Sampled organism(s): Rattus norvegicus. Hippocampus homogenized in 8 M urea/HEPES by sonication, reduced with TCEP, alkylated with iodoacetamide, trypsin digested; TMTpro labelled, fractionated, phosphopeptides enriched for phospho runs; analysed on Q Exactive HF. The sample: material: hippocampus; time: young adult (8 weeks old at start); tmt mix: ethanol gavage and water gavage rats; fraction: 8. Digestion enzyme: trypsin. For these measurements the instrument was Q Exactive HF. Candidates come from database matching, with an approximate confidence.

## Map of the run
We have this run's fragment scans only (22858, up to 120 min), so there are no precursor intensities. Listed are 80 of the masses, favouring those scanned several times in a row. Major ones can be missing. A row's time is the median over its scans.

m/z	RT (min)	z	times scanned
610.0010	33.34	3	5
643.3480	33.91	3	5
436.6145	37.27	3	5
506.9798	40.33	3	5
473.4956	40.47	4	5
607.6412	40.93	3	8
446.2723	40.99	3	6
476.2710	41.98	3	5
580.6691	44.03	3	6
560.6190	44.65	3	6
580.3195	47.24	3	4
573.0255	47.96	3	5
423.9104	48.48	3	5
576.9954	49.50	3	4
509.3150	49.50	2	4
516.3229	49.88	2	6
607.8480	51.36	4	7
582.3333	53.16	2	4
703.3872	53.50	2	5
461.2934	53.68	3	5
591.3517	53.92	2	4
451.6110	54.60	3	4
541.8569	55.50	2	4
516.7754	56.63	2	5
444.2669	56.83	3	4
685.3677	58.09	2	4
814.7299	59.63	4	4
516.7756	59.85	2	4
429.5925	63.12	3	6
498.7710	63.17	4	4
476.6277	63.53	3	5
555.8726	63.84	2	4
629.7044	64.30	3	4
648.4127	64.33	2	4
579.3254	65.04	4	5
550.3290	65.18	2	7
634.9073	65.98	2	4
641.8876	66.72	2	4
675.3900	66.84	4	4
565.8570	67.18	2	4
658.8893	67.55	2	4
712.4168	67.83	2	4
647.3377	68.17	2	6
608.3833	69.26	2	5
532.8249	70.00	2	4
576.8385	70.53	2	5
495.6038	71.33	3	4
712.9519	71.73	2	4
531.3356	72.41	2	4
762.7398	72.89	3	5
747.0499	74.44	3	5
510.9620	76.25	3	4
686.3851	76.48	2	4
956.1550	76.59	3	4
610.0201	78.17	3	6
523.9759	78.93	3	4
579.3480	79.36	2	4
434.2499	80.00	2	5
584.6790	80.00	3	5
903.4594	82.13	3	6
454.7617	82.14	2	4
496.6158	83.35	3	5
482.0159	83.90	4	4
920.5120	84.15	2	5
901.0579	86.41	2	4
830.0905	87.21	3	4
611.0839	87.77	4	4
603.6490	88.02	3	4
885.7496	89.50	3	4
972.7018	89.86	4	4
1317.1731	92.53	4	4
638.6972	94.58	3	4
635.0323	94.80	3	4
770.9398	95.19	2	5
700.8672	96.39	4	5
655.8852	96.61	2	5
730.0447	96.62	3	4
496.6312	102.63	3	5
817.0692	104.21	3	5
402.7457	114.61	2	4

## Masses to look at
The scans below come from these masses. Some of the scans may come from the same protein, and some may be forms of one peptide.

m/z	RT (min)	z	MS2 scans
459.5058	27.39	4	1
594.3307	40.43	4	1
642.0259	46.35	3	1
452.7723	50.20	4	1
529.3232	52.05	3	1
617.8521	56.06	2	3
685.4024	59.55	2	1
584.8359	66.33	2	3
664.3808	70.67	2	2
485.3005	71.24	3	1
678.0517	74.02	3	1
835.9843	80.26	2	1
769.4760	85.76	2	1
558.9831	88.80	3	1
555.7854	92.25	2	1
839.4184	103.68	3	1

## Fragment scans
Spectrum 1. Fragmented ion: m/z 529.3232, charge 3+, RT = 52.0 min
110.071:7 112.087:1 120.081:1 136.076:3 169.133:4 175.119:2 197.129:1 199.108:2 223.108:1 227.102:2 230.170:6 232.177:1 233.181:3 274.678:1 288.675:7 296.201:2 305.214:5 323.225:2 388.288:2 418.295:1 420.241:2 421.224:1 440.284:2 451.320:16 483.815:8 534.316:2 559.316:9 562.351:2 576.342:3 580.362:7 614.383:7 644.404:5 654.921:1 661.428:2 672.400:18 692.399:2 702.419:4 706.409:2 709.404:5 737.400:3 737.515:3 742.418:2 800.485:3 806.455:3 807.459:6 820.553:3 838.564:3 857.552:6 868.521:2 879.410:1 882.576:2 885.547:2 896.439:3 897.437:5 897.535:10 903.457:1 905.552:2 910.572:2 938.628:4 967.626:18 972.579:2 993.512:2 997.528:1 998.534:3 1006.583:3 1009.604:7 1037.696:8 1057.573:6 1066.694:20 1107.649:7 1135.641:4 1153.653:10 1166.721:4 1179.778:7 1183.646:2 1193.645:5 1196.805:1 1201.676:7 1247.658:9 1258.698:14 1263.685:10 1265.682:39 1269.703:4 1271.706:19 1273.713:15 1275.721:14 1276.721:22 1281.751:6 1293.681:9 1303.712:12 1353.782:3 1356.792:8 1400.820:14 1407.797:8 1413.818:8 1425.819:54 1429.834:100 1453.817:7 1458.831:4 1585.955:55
Ion assignments: 451.320 is y1, 614.383 is y2, 800.485 is y4, 897.535 is y5, 1166.721 is y7, 420.241 is b1, 576.342 is b2, 288.675 is b2++, 885.547 is b5, 972.579 is b6, 1135.641 is b7, 559.316 is b2-NH3, 672.400 is b3-NH3, 868.521 is b5-NH3, 661.428 is a3, 857.552 is a5, 1107.649 is a7, 1585.955 is p, 112.087 is imm R-NH3, 136.076 is imm Y, 305.214 is cleaved tag
Hits:
1) [TMTpro]-DRIPVSYK[TMTpro] [0.90]

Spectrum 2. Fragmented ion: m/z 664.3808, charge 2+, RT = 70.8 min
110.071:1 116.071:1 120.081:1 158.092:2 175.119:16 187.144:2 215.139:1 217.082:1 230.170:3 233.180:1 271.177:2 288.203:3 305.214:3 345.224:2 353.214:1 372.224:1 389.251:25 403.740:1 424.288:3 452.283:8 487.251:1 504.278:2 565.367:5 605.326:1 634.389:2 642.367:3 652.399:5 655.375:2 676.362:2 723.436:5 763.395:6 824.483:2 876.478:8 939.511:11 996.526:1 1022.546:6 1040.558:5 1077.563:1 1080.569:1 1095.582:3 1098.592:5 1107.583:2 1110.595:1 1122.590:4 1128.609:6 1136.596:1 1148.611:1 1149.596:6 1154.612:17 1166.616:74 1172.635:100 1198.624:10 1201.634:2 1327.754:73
Ion assignments: 175.119 is y1, 288.203 is y2, 389.251 is y3, 504.278 is y4, 605.326 is y5, 676.362 is y6, 763.395 is y7, 876.478 is y8, 452.283 is b1, 565.367 is b2, 652.399 is b3, 723.436 is b4, 824.483 is b5, 939.511 is b6, 1040.558 is b7, 158.092 is y1-NH3, 271.177 is y2-NH3, 372.224 is y3-NH3, 487.251 is y4-NH3, 634.389 is b3-H2O, 1022.546 is b7-H2O, 424.288 is a1, 655.375 is p-H2O++, 1327.754 is p, 120.081 is imm F, 305.214 is cleaved tag
Hits:
1) [TMTpro]-FISATDTIR [0.99]

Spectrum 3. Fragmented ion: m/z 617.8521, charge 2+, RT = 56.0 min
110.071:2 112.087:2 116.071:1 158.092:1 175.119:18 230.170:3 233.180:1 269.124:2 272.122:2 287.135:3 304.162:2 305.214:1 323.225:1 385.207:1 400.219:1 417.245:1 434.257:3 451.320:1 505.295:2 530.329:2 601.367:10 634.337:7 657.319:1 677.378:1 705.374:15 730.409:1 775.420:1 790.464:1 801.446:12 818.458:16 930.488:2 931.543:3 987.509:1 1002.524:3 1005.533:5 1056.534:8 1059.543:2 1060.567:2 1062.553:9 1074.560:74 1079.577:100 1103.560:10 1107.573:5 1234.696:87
Ion assignments: 175.119 is y1, 304.162 is y2, 417.245 is y3, 530.329 is y4, 601.367 is y5, 730.409 is y6, 801.446 is y7, 434.257 is b1, 505.295 is b2, 634.337 is b3, 705.374 is b4, 818.458 is b5, 931.543 is b6, 158.092 is y1-NH3, 287.135 is y2-NH3, 400.219 is y3-NH3, 677.378 is a4, 790.464 is a5, 1234.696 is p, 272.122 is int(AEA), 385.207 is int(AEAL), 112.087 is imm R-NH3, 305.214 is cleaved tag
Hits:
1) [TMTpro]-EAEALIER [0.99]

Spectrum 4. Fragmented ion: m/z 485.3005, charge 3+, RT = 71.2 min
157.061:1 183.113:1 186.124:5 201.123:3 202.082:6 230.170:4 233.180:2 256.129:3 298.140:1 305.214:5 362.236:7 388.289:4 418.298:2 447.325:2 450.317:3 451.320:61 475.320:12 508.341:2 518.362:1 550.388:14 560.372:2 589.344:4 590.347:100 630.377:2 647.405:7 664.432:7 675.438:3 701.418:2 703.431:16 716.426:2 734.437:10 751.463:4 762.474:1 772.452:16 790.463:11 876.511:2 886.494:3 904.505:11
Ion assignments: 451.320 is y1, 550.388 is y2, 664.432 is y3, 751.463 is y4, 362.236 is b1, 475.320 is b2, 590.347 is b3, 703.431 is b4, 790.463 is b5, 904.505 is b6, 647.405 is y3-NH3, 734.437 is y4-NH3, 772.452 is b5-H2O, 886.494 is b6-H2O, 447.325 is a2, 675.438 is a4, 876.511 is a6, 183.113 is int(IS-H2O), 201.123 is int(IS), 202.082 is int(SN), 305.214 is cleaved tag
Hits:
1) [TMTpro]-GLDISNVK[TMTpro] [0.99]

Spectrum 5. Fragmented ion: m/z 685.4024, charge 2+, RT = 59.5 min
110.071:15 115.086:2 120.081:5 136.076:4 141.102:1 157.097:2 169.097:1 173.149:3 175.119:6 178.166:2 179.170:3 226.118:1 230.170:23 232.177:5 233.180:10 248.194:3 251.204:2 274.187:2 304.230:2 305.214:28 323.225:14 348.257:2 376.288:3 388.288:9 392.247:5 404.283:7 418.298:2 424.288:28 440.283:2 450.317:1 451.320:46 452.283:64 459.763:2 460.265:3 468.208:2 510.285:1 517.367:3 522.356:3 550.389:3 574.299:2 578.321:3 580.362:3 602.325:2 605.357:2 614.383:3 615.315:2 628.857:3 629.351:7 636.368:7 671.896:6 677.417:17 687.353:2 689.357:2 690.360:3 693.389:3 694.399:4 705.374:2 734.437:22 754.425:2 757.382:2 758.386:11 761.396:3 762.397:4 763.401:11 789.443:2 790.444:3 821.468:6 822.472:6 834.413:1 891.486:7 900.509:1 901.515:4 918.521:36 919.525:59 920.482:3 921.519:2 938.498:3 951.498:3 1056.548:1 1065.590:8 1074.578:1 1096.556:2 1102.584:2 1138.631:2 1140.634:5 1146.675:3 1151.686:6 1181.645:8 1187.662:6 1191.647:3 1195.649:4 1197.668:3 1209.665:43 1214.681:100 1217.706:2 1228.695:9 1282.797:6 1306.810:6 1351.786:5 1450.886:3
Ion assignments: 451.320 is y1, 580.362 is y2, 677.417 is y3, 734.437 is y4, 821.468 is y5, 918.521 is y6, 459.763 is y6++, 452.283 is b1, 636.368 is b3, 693.389 is b4, 790.444 is b5, 900.509 is y6-H2O, 424.288 is a1, 468.208 is int(PSGPE), 120.081 is imm F, 305.214 is cleaved tag, 822.472 is y5 isotope
Hits:
1) [TMTpro]-FPSGPEK[TMTpro] [0.99]

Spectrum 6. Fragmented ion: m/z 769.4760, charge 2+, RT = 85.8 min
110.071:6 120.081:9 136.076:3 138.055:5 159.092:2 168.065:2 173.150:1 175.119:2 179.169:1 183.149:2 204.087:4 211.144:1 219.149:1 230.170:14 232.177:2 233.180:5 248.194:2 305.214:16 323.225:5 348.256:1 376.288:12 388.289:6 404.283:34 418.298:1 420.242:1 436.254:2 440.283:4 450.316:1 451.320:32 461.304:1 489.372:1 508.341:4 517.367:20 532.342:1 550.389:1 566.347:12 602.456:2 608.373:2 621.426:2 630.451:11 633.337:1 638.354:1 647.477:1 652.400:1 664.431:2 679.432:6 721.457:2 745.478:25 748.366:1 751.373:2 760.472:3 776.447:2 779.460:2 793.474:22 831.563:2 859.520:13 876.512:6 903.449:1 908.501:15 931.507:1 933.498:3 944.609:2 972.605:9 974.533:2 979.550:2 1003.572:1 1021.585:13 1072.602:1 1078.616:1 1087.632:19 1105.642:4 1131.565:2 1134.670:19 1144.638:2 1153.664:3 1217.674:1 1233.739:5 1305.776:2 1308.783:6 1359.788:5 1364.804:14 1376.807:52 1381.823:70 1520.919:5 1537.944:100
Ion assignments: 451.320 is y1, 566.347 is y2, 679.432 is y3, 793.474 is y4, 908.501 is y5, 1021.585 is y6, 1134.670 is y7, 404.283 is b1, 517.367 is b2, 630.451 is b3, 745.478 is b4, 859.520 is b5, 972.605 is b6, 1087.632 is b7, 776.447 is y4-NH3, 1003.572 is y6-H2O, 376.288 is a1, 489.372 is a2, 602.456 is a3, 944.609 is a6, 760.472 is p-H2O++, 1537.944 is p, 305.214 is cleaved tag
Hits:
1) [TMTpro]-VLLDNLDK[TMTpro] [0.99]

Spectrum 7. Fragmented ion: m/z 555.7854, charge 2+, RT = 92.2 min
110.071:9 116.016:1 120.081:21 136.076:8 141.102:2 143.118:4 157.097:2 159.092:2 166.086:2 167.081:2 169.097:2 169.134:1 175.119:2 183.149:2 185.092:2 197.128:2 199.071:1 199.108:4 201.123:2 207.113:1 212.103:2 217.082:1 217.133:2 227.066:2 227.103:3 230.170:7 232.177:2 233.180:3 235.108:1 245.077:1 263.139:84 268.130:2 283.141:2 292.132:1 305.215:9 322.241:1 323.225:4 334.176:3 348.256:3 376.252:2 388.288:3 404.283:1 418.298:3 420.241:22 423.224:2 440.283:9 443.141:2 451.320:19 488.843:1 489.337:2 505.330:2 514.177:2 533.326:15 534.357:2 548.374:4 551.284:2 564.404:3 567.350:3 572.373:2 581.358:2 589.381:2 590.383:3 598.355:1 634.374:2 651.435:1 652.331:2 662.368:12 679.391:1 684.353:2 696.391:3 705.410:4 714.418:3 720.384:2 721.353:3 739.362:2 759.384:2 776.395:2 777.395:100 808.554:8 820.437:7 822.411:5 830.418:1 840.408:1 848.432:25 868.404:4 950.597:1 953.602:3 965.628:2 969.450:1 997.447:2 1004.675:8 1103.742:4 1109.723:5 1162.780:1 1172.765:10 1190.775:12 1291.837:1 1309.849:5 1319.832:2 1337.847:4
Ion assignments: 166.086 is y1, 263.139 is y2, 334.176 is y3, 420.241 is b1, 533.326 is b2, 662.368 is b3, 777.395 is b4, 848.432 is b5, 759.384 is b4-H2O, 830.418 is b5-H2O, 505.330 is a2, 634.374 is a3, 820.437 is a5, 141.102 is int(AP-CO), 169.097 is int(AP), 217.082 is int(ED-CO), 227.066 is int(ED-H2O), 245.077 is int(ED), 120.081 is imm F, 305.215 is cleaved tag
Hits:
1) [TMTpro]-DLEDAPF [0.98]

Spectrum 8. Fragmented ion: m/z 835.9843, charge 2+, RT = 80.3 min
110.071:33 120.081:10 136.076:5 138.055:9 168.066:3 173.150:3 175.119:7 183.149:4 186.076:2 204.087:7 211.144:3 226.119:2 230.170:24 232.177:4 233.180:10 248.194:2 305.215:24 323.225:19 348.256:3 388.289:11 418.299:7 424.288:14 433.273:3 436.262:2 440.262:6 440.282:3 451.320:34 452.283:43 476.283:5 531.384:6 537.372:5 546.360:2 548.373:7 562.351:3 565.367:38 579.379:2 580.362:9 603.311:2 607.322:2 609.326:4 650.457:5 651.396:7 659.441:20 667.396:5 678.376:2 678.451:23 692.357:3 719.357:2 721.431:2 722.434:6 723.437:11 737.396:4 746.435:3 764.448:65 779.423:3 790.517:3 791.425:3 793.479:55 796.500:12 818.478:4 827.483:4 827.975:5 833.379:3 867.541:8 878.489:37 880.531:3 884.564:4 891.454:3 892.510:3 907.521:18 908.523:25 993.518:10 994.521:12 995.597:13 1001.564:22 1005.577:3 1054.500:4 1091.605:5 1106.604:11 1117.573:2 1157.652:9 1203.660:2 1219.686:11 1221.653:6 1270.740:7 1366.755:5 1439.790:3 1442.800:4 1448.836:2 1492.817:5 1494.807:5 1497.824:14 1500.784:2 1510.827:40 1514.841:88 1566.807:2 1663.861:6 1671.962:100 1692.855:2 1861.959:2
Ion assignments: 451.320 is y1, 580.362 is y2, 667.396 is y3, 764.448 is y4, 878.489 is y5, 993.518 is y6, 1106.604 is y7, 1219.686 is y8, 452.283 is b1, 565.367 is b2, 678.451 is b3, 793.479 is b4, 907.521 is b5, 1091.605 is b7, 562.351 is y2-H2O, 746.435 is y4-H2O, 424.288 is a1, 537.372 is a2, 650.457 is a3, 120.081 is imm F, 305.215 is cleaved tag, 994.521 is y6 isotope
Hits:
1) [TMTpro]-FLIDNPSEK[TMTpro] [0.99]

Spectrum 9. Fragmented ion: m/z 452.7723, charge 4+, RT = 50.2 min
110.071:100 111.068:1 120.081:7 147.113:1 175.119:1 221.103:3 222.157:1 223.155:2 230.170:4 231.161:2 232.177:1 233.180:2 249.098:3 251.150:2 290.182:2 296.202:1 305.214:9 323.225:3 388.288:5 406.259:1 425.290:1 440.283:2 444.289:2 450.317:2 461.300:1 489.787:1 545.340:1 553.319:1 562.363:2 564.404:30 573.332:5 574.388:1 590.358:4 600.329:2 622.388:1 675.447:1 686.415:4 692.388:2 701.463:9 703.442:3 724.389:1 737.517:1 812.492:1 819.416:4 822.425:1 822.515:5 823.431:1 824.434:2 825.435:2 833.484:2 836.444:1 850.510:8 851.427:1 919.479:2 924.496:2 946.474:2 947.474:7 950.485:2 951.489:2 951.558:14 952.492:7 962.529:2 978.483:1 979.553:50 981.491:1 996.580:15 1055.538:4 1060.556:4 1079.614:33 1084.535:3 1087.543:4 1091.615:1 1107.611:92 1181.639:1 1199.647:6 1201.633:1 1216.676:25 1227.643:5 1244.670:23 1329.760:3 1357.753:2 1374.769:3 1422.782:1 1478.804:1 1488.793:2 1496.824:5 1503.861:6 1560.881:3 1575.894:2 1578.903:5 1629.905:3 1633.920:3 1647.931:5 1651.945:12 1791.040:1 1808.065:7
Ion assignments: 564.404 is y2, 701.463 is y3, 553.319 is y6++, 231.161 is b1++, 590.358 is b2, 703.442 is b3, 850.510 is b4, 979.553 is b5, 1107.611 is b6, 1244.670 is b7, 1357.753 is b8, 812.492 is y4-NH3, 573.332 is b2-NH3, 686.415 is b3-NH3, 833.484 is b4-NH3, 962.529 is b5-NH3, 1227.643 is b7-NH3, 562.363 is a2, 675.447 is a3, 822.515 is a4, 951.558 is a5, 1079.614 is a6, 1216.676 is a7, 1329.760 is a8, 1808.065 is p, 223.155 is int(HL-CO), 251.150 is int(HL), 110.071 is imm H, 120.081 is imm F, 305.214 is cleaved tag
Hits:
1) [TMTpro]-REIFEQHLK[TMTpro] [0.99]

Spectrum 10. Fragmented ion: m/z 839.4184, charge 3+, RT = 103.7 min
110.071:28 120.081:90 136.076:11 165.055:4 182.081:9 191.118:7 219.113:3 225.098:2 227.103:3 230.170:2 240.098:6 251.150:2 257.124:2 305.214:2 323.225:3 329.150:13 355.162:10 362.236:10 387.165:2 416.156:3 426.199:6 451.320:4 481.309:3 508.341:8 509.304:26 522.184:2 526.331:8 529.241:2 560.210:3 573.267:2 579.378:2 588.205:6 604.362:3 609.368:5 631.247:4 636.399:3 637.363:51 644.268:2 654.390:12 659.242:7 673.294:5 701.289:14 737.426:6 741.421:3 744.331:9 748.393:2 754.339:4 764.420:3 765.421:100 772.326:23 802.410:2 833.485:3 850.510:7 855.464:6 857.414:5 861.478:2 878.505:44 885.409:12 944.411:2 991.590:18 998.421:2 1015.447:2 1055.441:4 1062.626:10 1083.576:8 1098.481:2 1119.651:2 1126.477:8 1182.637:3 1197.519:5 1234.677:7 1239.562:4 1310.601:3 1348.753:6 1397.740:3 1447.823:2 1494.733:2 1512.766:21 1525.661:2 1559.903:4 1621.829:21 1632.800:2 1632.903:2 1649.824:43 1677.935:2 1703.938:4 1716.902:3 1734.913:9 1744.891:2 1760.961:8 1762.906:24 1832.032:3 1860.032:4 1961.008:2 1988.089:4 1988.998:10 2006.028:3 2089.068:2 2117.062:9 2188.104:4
Ion assignments: 182.081 is y1, 329.150 is y2, 754.339 is y6, 1525.661 is y13, 362.236 is b1, 509.304 is b2, 637.363 is b3, 765.421 is b4, 878.505 is b5, 991.590 is b6, 1062.626 is b7, 1119.651 is b8, 1234.677 is b9, 1397.740 is b10, 1512.766 is b11, 1649.824 is b12, 1762.906 is b13, 1988.998 is b15, 2117.062 is b16, 2188.104 is b17, 748.393 is b4-NH3, 861.478 is b5-NH3, 1632.800 is b12-NH3, 1744.891 is b13-H2O, 481.309 is a2, 609.368 is a3, 737.426 is a4, 850.510 is a5, 1621.829 is a12, 1734.913 is a13, 1961.008 is a15, 2089.068 is a16, 191.118 is int(AF-CO), 219.113 is int(AF), 227.103 is int(PE), 251.150 is int(HL), 257.124 is int(QQ), 355.162 is int(PEQ), 416.156 is int(YDH), 426.199 is int(PEQA), 529.241 is int(YDHL), 573.267 is int(PEQAF), 110.071 is imm H, 120.081 is imm F, 136.076 is imm Y, 305.214 is cleaved tag
Hits:
1) [TMTpro]-GFQQILAGDYDHLPEQAFY [0.99]

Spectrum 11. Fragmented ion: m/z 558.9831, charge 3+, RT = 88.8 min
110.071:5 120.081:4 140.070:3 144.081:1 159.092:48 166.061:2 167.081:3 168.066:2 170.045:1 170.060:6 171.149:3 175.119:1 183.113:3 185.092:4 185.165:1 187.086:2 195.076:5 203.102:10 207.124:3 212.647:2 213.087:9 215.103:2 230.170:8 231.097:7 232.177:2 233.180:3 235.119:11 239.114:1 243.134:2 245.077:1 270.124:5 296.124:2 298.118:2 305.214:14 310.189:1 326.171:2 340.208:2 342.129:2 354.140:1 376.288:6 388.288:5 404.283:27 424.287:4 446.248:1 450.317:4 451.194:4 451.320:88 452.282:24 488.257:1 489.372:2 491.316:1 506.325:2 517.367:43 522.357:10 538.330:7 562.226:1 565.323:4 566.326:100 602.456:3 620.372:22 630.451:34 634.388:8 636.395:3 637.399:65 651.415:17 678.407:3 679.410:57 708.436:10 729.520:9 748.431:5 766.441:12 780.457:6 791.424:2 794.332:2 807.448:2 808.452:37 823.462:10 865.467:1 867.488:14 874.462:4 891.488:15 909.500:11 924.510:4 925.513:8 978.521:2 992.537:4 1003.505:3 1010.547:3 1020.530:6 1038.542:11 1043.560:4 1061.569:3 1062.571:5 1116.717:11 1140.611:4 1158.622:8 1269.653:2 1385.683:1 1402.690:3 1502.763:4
Ion assignments: 451.320 is y1, 637.399 is y2, 766.441 is y3, 867.488 is y4, 452.282 is b1, 566.326 is b2, 679.410 is b3, 808.452 is b4, 909.500 is b5, 1038.542 is b6, 620.372 is y2-NH3, 748.431 is y3-H2O, 978.521 is y5-H2O, 791.424 is b4-NH3, 891.488 is b5-H2O, 1020.530 is b6-H2O, 424.287 is a1, 538.330 is a2, 651.415 is a3, 780.457 is a4, 1010.547 is a6, 203.102 is int(ET-CO), 213.087 is int(ET-H2O), 231.097 is int(ET), 243.134 is int(LE), 120.081 is imm F, 159.092 is imm W, 305.214 is cleaved tag
Hits:
1) [TMTpro]-FNLETEWK[TMTpro] [0.99]

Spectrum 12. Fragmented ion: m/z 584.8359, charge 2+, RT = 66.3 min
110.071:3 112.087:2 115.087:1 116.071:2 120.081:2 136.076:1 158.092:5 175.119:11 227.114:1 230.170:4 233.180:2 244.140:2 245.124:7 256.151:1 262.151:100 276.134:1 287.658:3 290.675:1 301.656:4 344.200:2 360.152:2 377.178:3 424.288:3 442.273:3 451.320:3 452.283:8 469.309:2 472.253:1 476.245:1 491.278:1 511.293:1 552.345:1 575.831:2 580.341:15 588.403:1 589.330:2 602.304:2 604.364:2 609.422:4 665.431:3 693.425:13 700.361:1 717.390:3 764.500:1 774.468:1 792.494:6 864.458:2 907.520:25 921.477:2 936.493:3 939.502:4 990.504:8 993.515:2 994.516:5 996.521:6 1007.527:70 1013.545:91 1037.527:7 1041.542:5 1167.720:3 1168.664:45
Ion assignments: 175.119 is y1, 262.151 is y2, 377.178 is y3, 476.245 is y4, 589.330 is y5, 717.390 is y6, 452.283 is b1, 580.341 is b2, 693.425 is b3, 792.494 is b4, 907.520 is b5, 158.092 is y1-NH3, 244.140 is y2-H2O, 245.124 is y2-NH3, 360.152 is y3-NH3, 700.361 is y6-NH3, 424.288 is a1, 552.345 is a2, 665.431 is a3, 764.500 is a4, 575.831 is p-H2O++, 1168.664 is p, 112.087 is imm R-NH3, 120.081 is imm F
Hits:
1) [TMTpro]-FQLVDSR [0.99]

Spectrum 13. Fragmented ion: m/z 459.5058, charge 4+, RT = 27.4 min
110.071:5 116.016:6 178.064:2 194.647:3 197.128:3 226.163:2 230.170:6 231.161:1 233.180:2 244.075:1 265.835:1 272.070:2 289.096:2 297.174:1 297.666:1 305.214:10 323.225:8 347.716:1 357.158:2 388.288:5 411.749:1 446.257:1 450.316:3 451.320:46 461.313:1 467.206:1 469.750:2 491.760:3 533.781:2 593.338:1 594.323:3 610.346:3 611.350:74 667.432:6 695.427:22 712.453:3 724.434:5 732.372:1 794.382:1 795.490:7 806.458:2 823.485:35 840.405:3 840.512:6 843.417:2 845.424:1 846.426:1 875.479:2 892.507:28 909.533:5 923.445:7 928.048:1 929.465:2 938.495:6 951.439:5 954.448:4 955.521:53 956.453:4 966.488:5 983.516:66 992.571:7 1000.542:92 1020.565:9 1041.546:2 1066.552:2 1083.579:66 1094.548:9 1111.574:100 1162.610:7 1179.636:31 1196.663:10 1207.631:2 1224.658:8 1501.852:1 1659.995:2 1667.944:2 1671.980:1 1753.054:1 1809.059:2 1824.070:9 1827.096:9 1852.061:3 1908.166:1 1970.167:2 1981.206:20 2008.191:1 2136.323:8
Ion assignments: 451.320 is y1, 226.163 is y1++, 611.350 is y2, 724.434 is y3, 461.313 is b1, 231.161 is b1++, 695.427 is b3, 823.485 is b4, 983.516 is b5, 1111.574 is b6, 1224.658 is b7, 593.338 is y2-H2O, 594.323 is y2-NH3, 297.666 is y2-NH3++, 806.458 is b4-NH3, 966.488 is b5-NH3, 1094.548 is b6-NH3, 1207.631 is b7-NH3, 667.432 is a3, 795.490 is a4, 955.521 is a5, 1083.579 is a6, 1196.663 is a7, 289.096 is int(QC[Carbamidomethyl]), 110.071 is imm H, 305.214 is cleaved tag
Hits:
1) [TMTpro]-RPHQC[Carbamidomethyl]QIC[Carbamidomethyl]K[TMTpro] [0.99]

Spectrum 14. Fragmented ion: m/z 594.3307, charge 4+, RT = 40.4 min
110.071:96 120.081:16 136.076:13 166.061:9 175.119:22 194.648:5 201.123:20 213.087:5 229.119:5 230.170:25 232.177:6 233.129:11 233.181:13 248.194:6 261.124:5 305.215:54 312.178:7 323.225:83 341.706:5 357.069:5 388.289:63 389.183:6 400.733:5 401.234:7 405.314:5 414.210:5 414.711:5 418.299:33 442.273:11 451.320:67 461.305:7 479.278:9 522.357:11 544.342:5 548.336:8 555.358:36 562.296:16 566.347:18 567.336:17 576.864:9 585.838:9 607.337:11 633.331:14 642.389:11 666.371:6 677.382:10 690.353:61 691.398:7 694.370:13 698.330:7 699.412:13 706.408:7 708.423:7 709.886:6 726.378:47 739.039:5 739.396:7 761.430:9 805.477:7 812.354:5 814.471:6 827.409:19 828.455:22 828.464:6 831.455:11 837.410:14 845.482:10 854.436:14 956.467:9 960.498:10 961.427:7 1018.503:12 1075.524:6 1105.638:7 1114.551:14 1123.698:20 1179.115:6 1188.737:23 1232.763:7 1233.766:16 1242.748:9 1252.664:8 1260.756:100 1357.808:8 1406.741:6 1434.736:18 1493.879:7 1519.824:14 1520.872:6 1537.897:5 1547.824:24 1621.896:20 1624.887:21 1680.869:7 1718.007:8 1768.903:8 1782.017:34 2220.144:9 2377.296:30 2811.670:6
Ion assignments: 451.320 is y1, 566.347 is y2, 726.378 is y3, 854.436 is y4, 1114.551 is y6, 418.299 is b1, 555.358 is b2, 642.389 is b3, 699.412 is b4, 828.455 is b5, 1260.756 is b6, 1357.808 is b7, 1520.872 is b8, 548.336 is y2-H2O, 837.410 is y4-NH3, 1242.748 is b6-H2O, 1232.763 is a6, 389.183 is int(PYQ), 706.408 is int(SGEK[TMTpro]), 110.071 is imm H, 136.076 is imm Y, 305.215 is cleaved tag
Hits:
1) [TMTpro]-LHSGEK[TMTpro]PYQC[Carbamidomethyl]DK[TMTpro] [0.99]

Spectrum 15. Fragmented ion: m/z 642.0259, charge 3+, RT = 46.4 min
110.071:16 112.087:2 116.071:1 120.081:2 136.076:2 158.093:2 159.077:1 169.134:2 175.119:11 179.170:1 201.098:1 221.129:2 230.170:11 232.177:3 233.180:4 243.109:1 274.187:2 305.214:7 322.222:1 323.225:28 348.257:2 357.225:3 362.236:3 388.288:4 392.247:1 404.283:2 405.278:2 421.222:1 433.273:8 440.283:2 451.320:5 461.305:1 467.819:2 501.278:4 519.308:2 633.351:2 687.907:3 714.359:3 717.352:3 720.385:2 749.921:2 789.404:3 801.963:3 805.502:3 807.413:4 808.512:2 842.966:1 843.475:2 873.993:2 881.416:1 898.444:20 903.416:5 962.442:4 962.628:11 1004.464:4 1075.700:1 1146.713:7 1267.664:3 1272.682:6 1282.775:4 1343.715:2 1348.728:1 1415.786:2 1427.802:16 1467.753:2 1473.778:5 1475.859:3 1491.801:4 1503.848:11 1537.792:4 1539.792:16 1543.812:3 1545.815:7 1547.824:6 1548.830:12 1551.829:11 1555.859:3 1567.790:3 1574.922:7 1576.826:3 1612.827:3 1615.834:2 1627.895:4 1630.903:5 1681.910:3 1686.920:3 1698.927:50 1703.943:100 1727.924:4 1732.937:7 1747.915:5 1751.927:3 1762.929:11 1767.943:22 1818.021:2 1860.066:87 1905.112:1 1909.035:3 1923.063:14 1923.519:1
Ion assignments: 175.119 is y1, 421.222 is y3, 962.442 is y8, 1491.801 is y10, 362.236 is b1, 433.273 is b2, 962.628 is b4, 1146.713 is b6, 687.907 is b8++, 1503.848 is b9, 801.963 is b10++, 158.093 is y1-NH3, 357.225 is y3-CH4SO, 714.359 is y6-CH4SO, 898.444 is y8-CH4SO, 1427.802 is y10-CH4SO, 1473.778 is y10-H2O, 1545.815 is y11-NH3, 1732.937 is b11-NH3, 405.278 is a2, 1475.859 is a9, 112.087 is imm R-NH3, 305.214 is cleaved tag
Hits:
1) [TMTpro]-GAPK[TMTpro]PSPMEVM[Oxidation]R [0.90]

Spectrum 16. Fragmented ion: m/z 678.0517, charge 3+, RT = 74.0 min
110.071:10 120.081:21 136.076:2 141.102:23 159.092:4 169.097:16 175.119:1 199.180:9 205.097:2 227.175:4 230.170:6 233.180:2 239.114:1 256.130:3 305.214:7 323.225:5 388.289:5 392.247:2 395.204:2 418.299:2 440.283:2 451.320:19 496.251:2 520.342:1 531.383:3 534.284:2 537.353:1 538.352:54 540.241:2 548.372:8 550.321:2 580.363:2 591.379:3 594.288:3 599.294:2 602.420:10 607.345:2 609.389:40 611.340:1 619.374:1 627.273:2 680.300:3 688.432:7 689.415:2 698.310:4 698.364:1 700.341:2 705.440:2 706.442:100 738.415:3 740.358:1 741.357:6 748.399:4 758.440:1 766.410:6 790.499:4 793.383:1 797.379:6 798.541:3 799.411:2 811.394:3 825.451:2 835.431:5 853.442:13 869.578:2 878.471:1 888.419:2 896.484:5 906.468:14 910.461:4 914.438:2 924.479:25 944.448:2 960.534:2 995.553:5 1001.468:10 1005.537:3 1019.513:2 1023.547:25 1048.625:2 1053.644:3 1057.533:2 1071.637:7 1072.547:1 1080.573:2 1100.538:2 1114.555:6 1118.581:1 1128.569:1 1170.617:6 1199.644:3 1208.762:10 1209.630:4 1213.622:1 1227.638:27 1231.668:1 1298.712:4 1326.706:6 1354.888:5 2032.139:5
Ion assignments: 451.320 is y1, 538.352 is y2, 609.389 is y3, 706.442 is y4, 227.175 is b2, 766.410 is b7, 853.442 is b8, 924.479 is b9, 1023.547 is b10, 1170.617 is b11, 1227.638 is b12, 1326.706 is b13, 520.342 is y2-H2O, 591.379 is y3-H2O, 688.432 is y4-H2O, 689.415 is y4-NH3, 611.340 is b6-H2O, 748.399 is b7-H2O, 835.431 is b8-H2O, 906.468 is b9-H2O, 1005.537 is b10-H2O, 1209.630 is b12-H2O, 199.180 is a2, 738.415 is a7, 825.451 is a8, 896.484 is a9, 995.553 is a10, 1199.644 is a12, 1298.712 is a13, 2032.139 is p, 141.102 is int(PA-CO), 169.097 is int(PA), 205.097 is int(FG), 239.114 is int(TH), 256.130 is int(PAS), 395.204 is int(HSAV), 110.071 is imm H, 120.081 is imm F, 305.214 is cleaved tag
Hits:
1) ILSDVTHSAVFGVPASK[TMTpro] [0.99]

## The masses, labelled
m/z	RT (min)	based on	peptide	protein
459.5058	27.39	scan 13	[TMTpro]-RPHQC[Carbamidomethyl]QIC[Carbamidomethyl]K[TMTpro]	Zeb2
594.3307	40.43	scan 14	[TMTpro]-LHSGEK[TMTpro]PYQC[Carbamidomethyl]DK[TMTpro]	Zeb2
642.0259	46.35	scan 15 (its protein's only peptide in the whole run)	[TMTpro]-GAPK[TMTpro]PSPMEVM[Oxidation]R	P33monox (rests on one peptide)
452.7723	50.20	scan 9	[TMTpro]-REIFEQHLK[TMTpro]	Spg7
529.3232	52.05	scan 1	[TMTpro]-DRIPVSYK[TMTpro]	Spg7
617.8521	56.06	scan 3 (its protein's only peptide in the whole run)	[TMTpro]-EAEALIER	Vps52 (rests on one peptide)
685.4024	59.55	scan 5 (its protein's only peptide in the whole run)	[TMTpro]-FPSGPEK[TMTpro]	Apc2 (rests on one peptide)
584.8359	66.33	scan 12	[TMTpro]-FQLVDSR	Tst
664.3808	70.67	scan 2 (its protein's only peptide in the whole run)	[TMTpro]-FISATDTIR	Vps51 (rests on one peptide)
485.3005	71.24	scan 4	[TMTpro]-GLDISNVK[TMTpro]	Ddx3y
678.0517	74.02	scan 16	ILSDVTHSAVFGVPASK[TMTpro]	Aak1
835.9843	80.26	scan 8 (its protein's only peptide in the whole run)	[TMTpro]-FLIDNPSEK[TMTpro]	Cpsf2 (rests on one peptide)
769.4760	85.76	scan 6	[TMTpro]-VLLDNLDK[TMTpro]	Spg7
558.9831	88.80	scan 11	[TMTpro]-FNLETEWK[TMTpro]	Opa1
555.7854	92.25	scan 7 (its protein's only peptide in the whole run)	[TMTpro]-DLEDAPF	Tceal5 (rests on one peptide)
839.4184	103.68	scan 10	[TMTpro]-GFQQILAGDYDHLPEQAFY	Atp5f1b

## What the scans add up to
- Scans 1, 6 and 9: 3 peptides of Mitochondrial inner membrane m-AAA protease component paraplegin (Spg7, Q7TT47). These scans cover residues 239-246, 486-494 and 717-724 of its 781 residues.
- Scans 13 and 14: 2 peptides of Zinc finger E-box binding homeobox 2 (Zeb2, A0A8I6GES1). These scans cover residues 1113-1121 and 1136-1147 of its 1303 residues.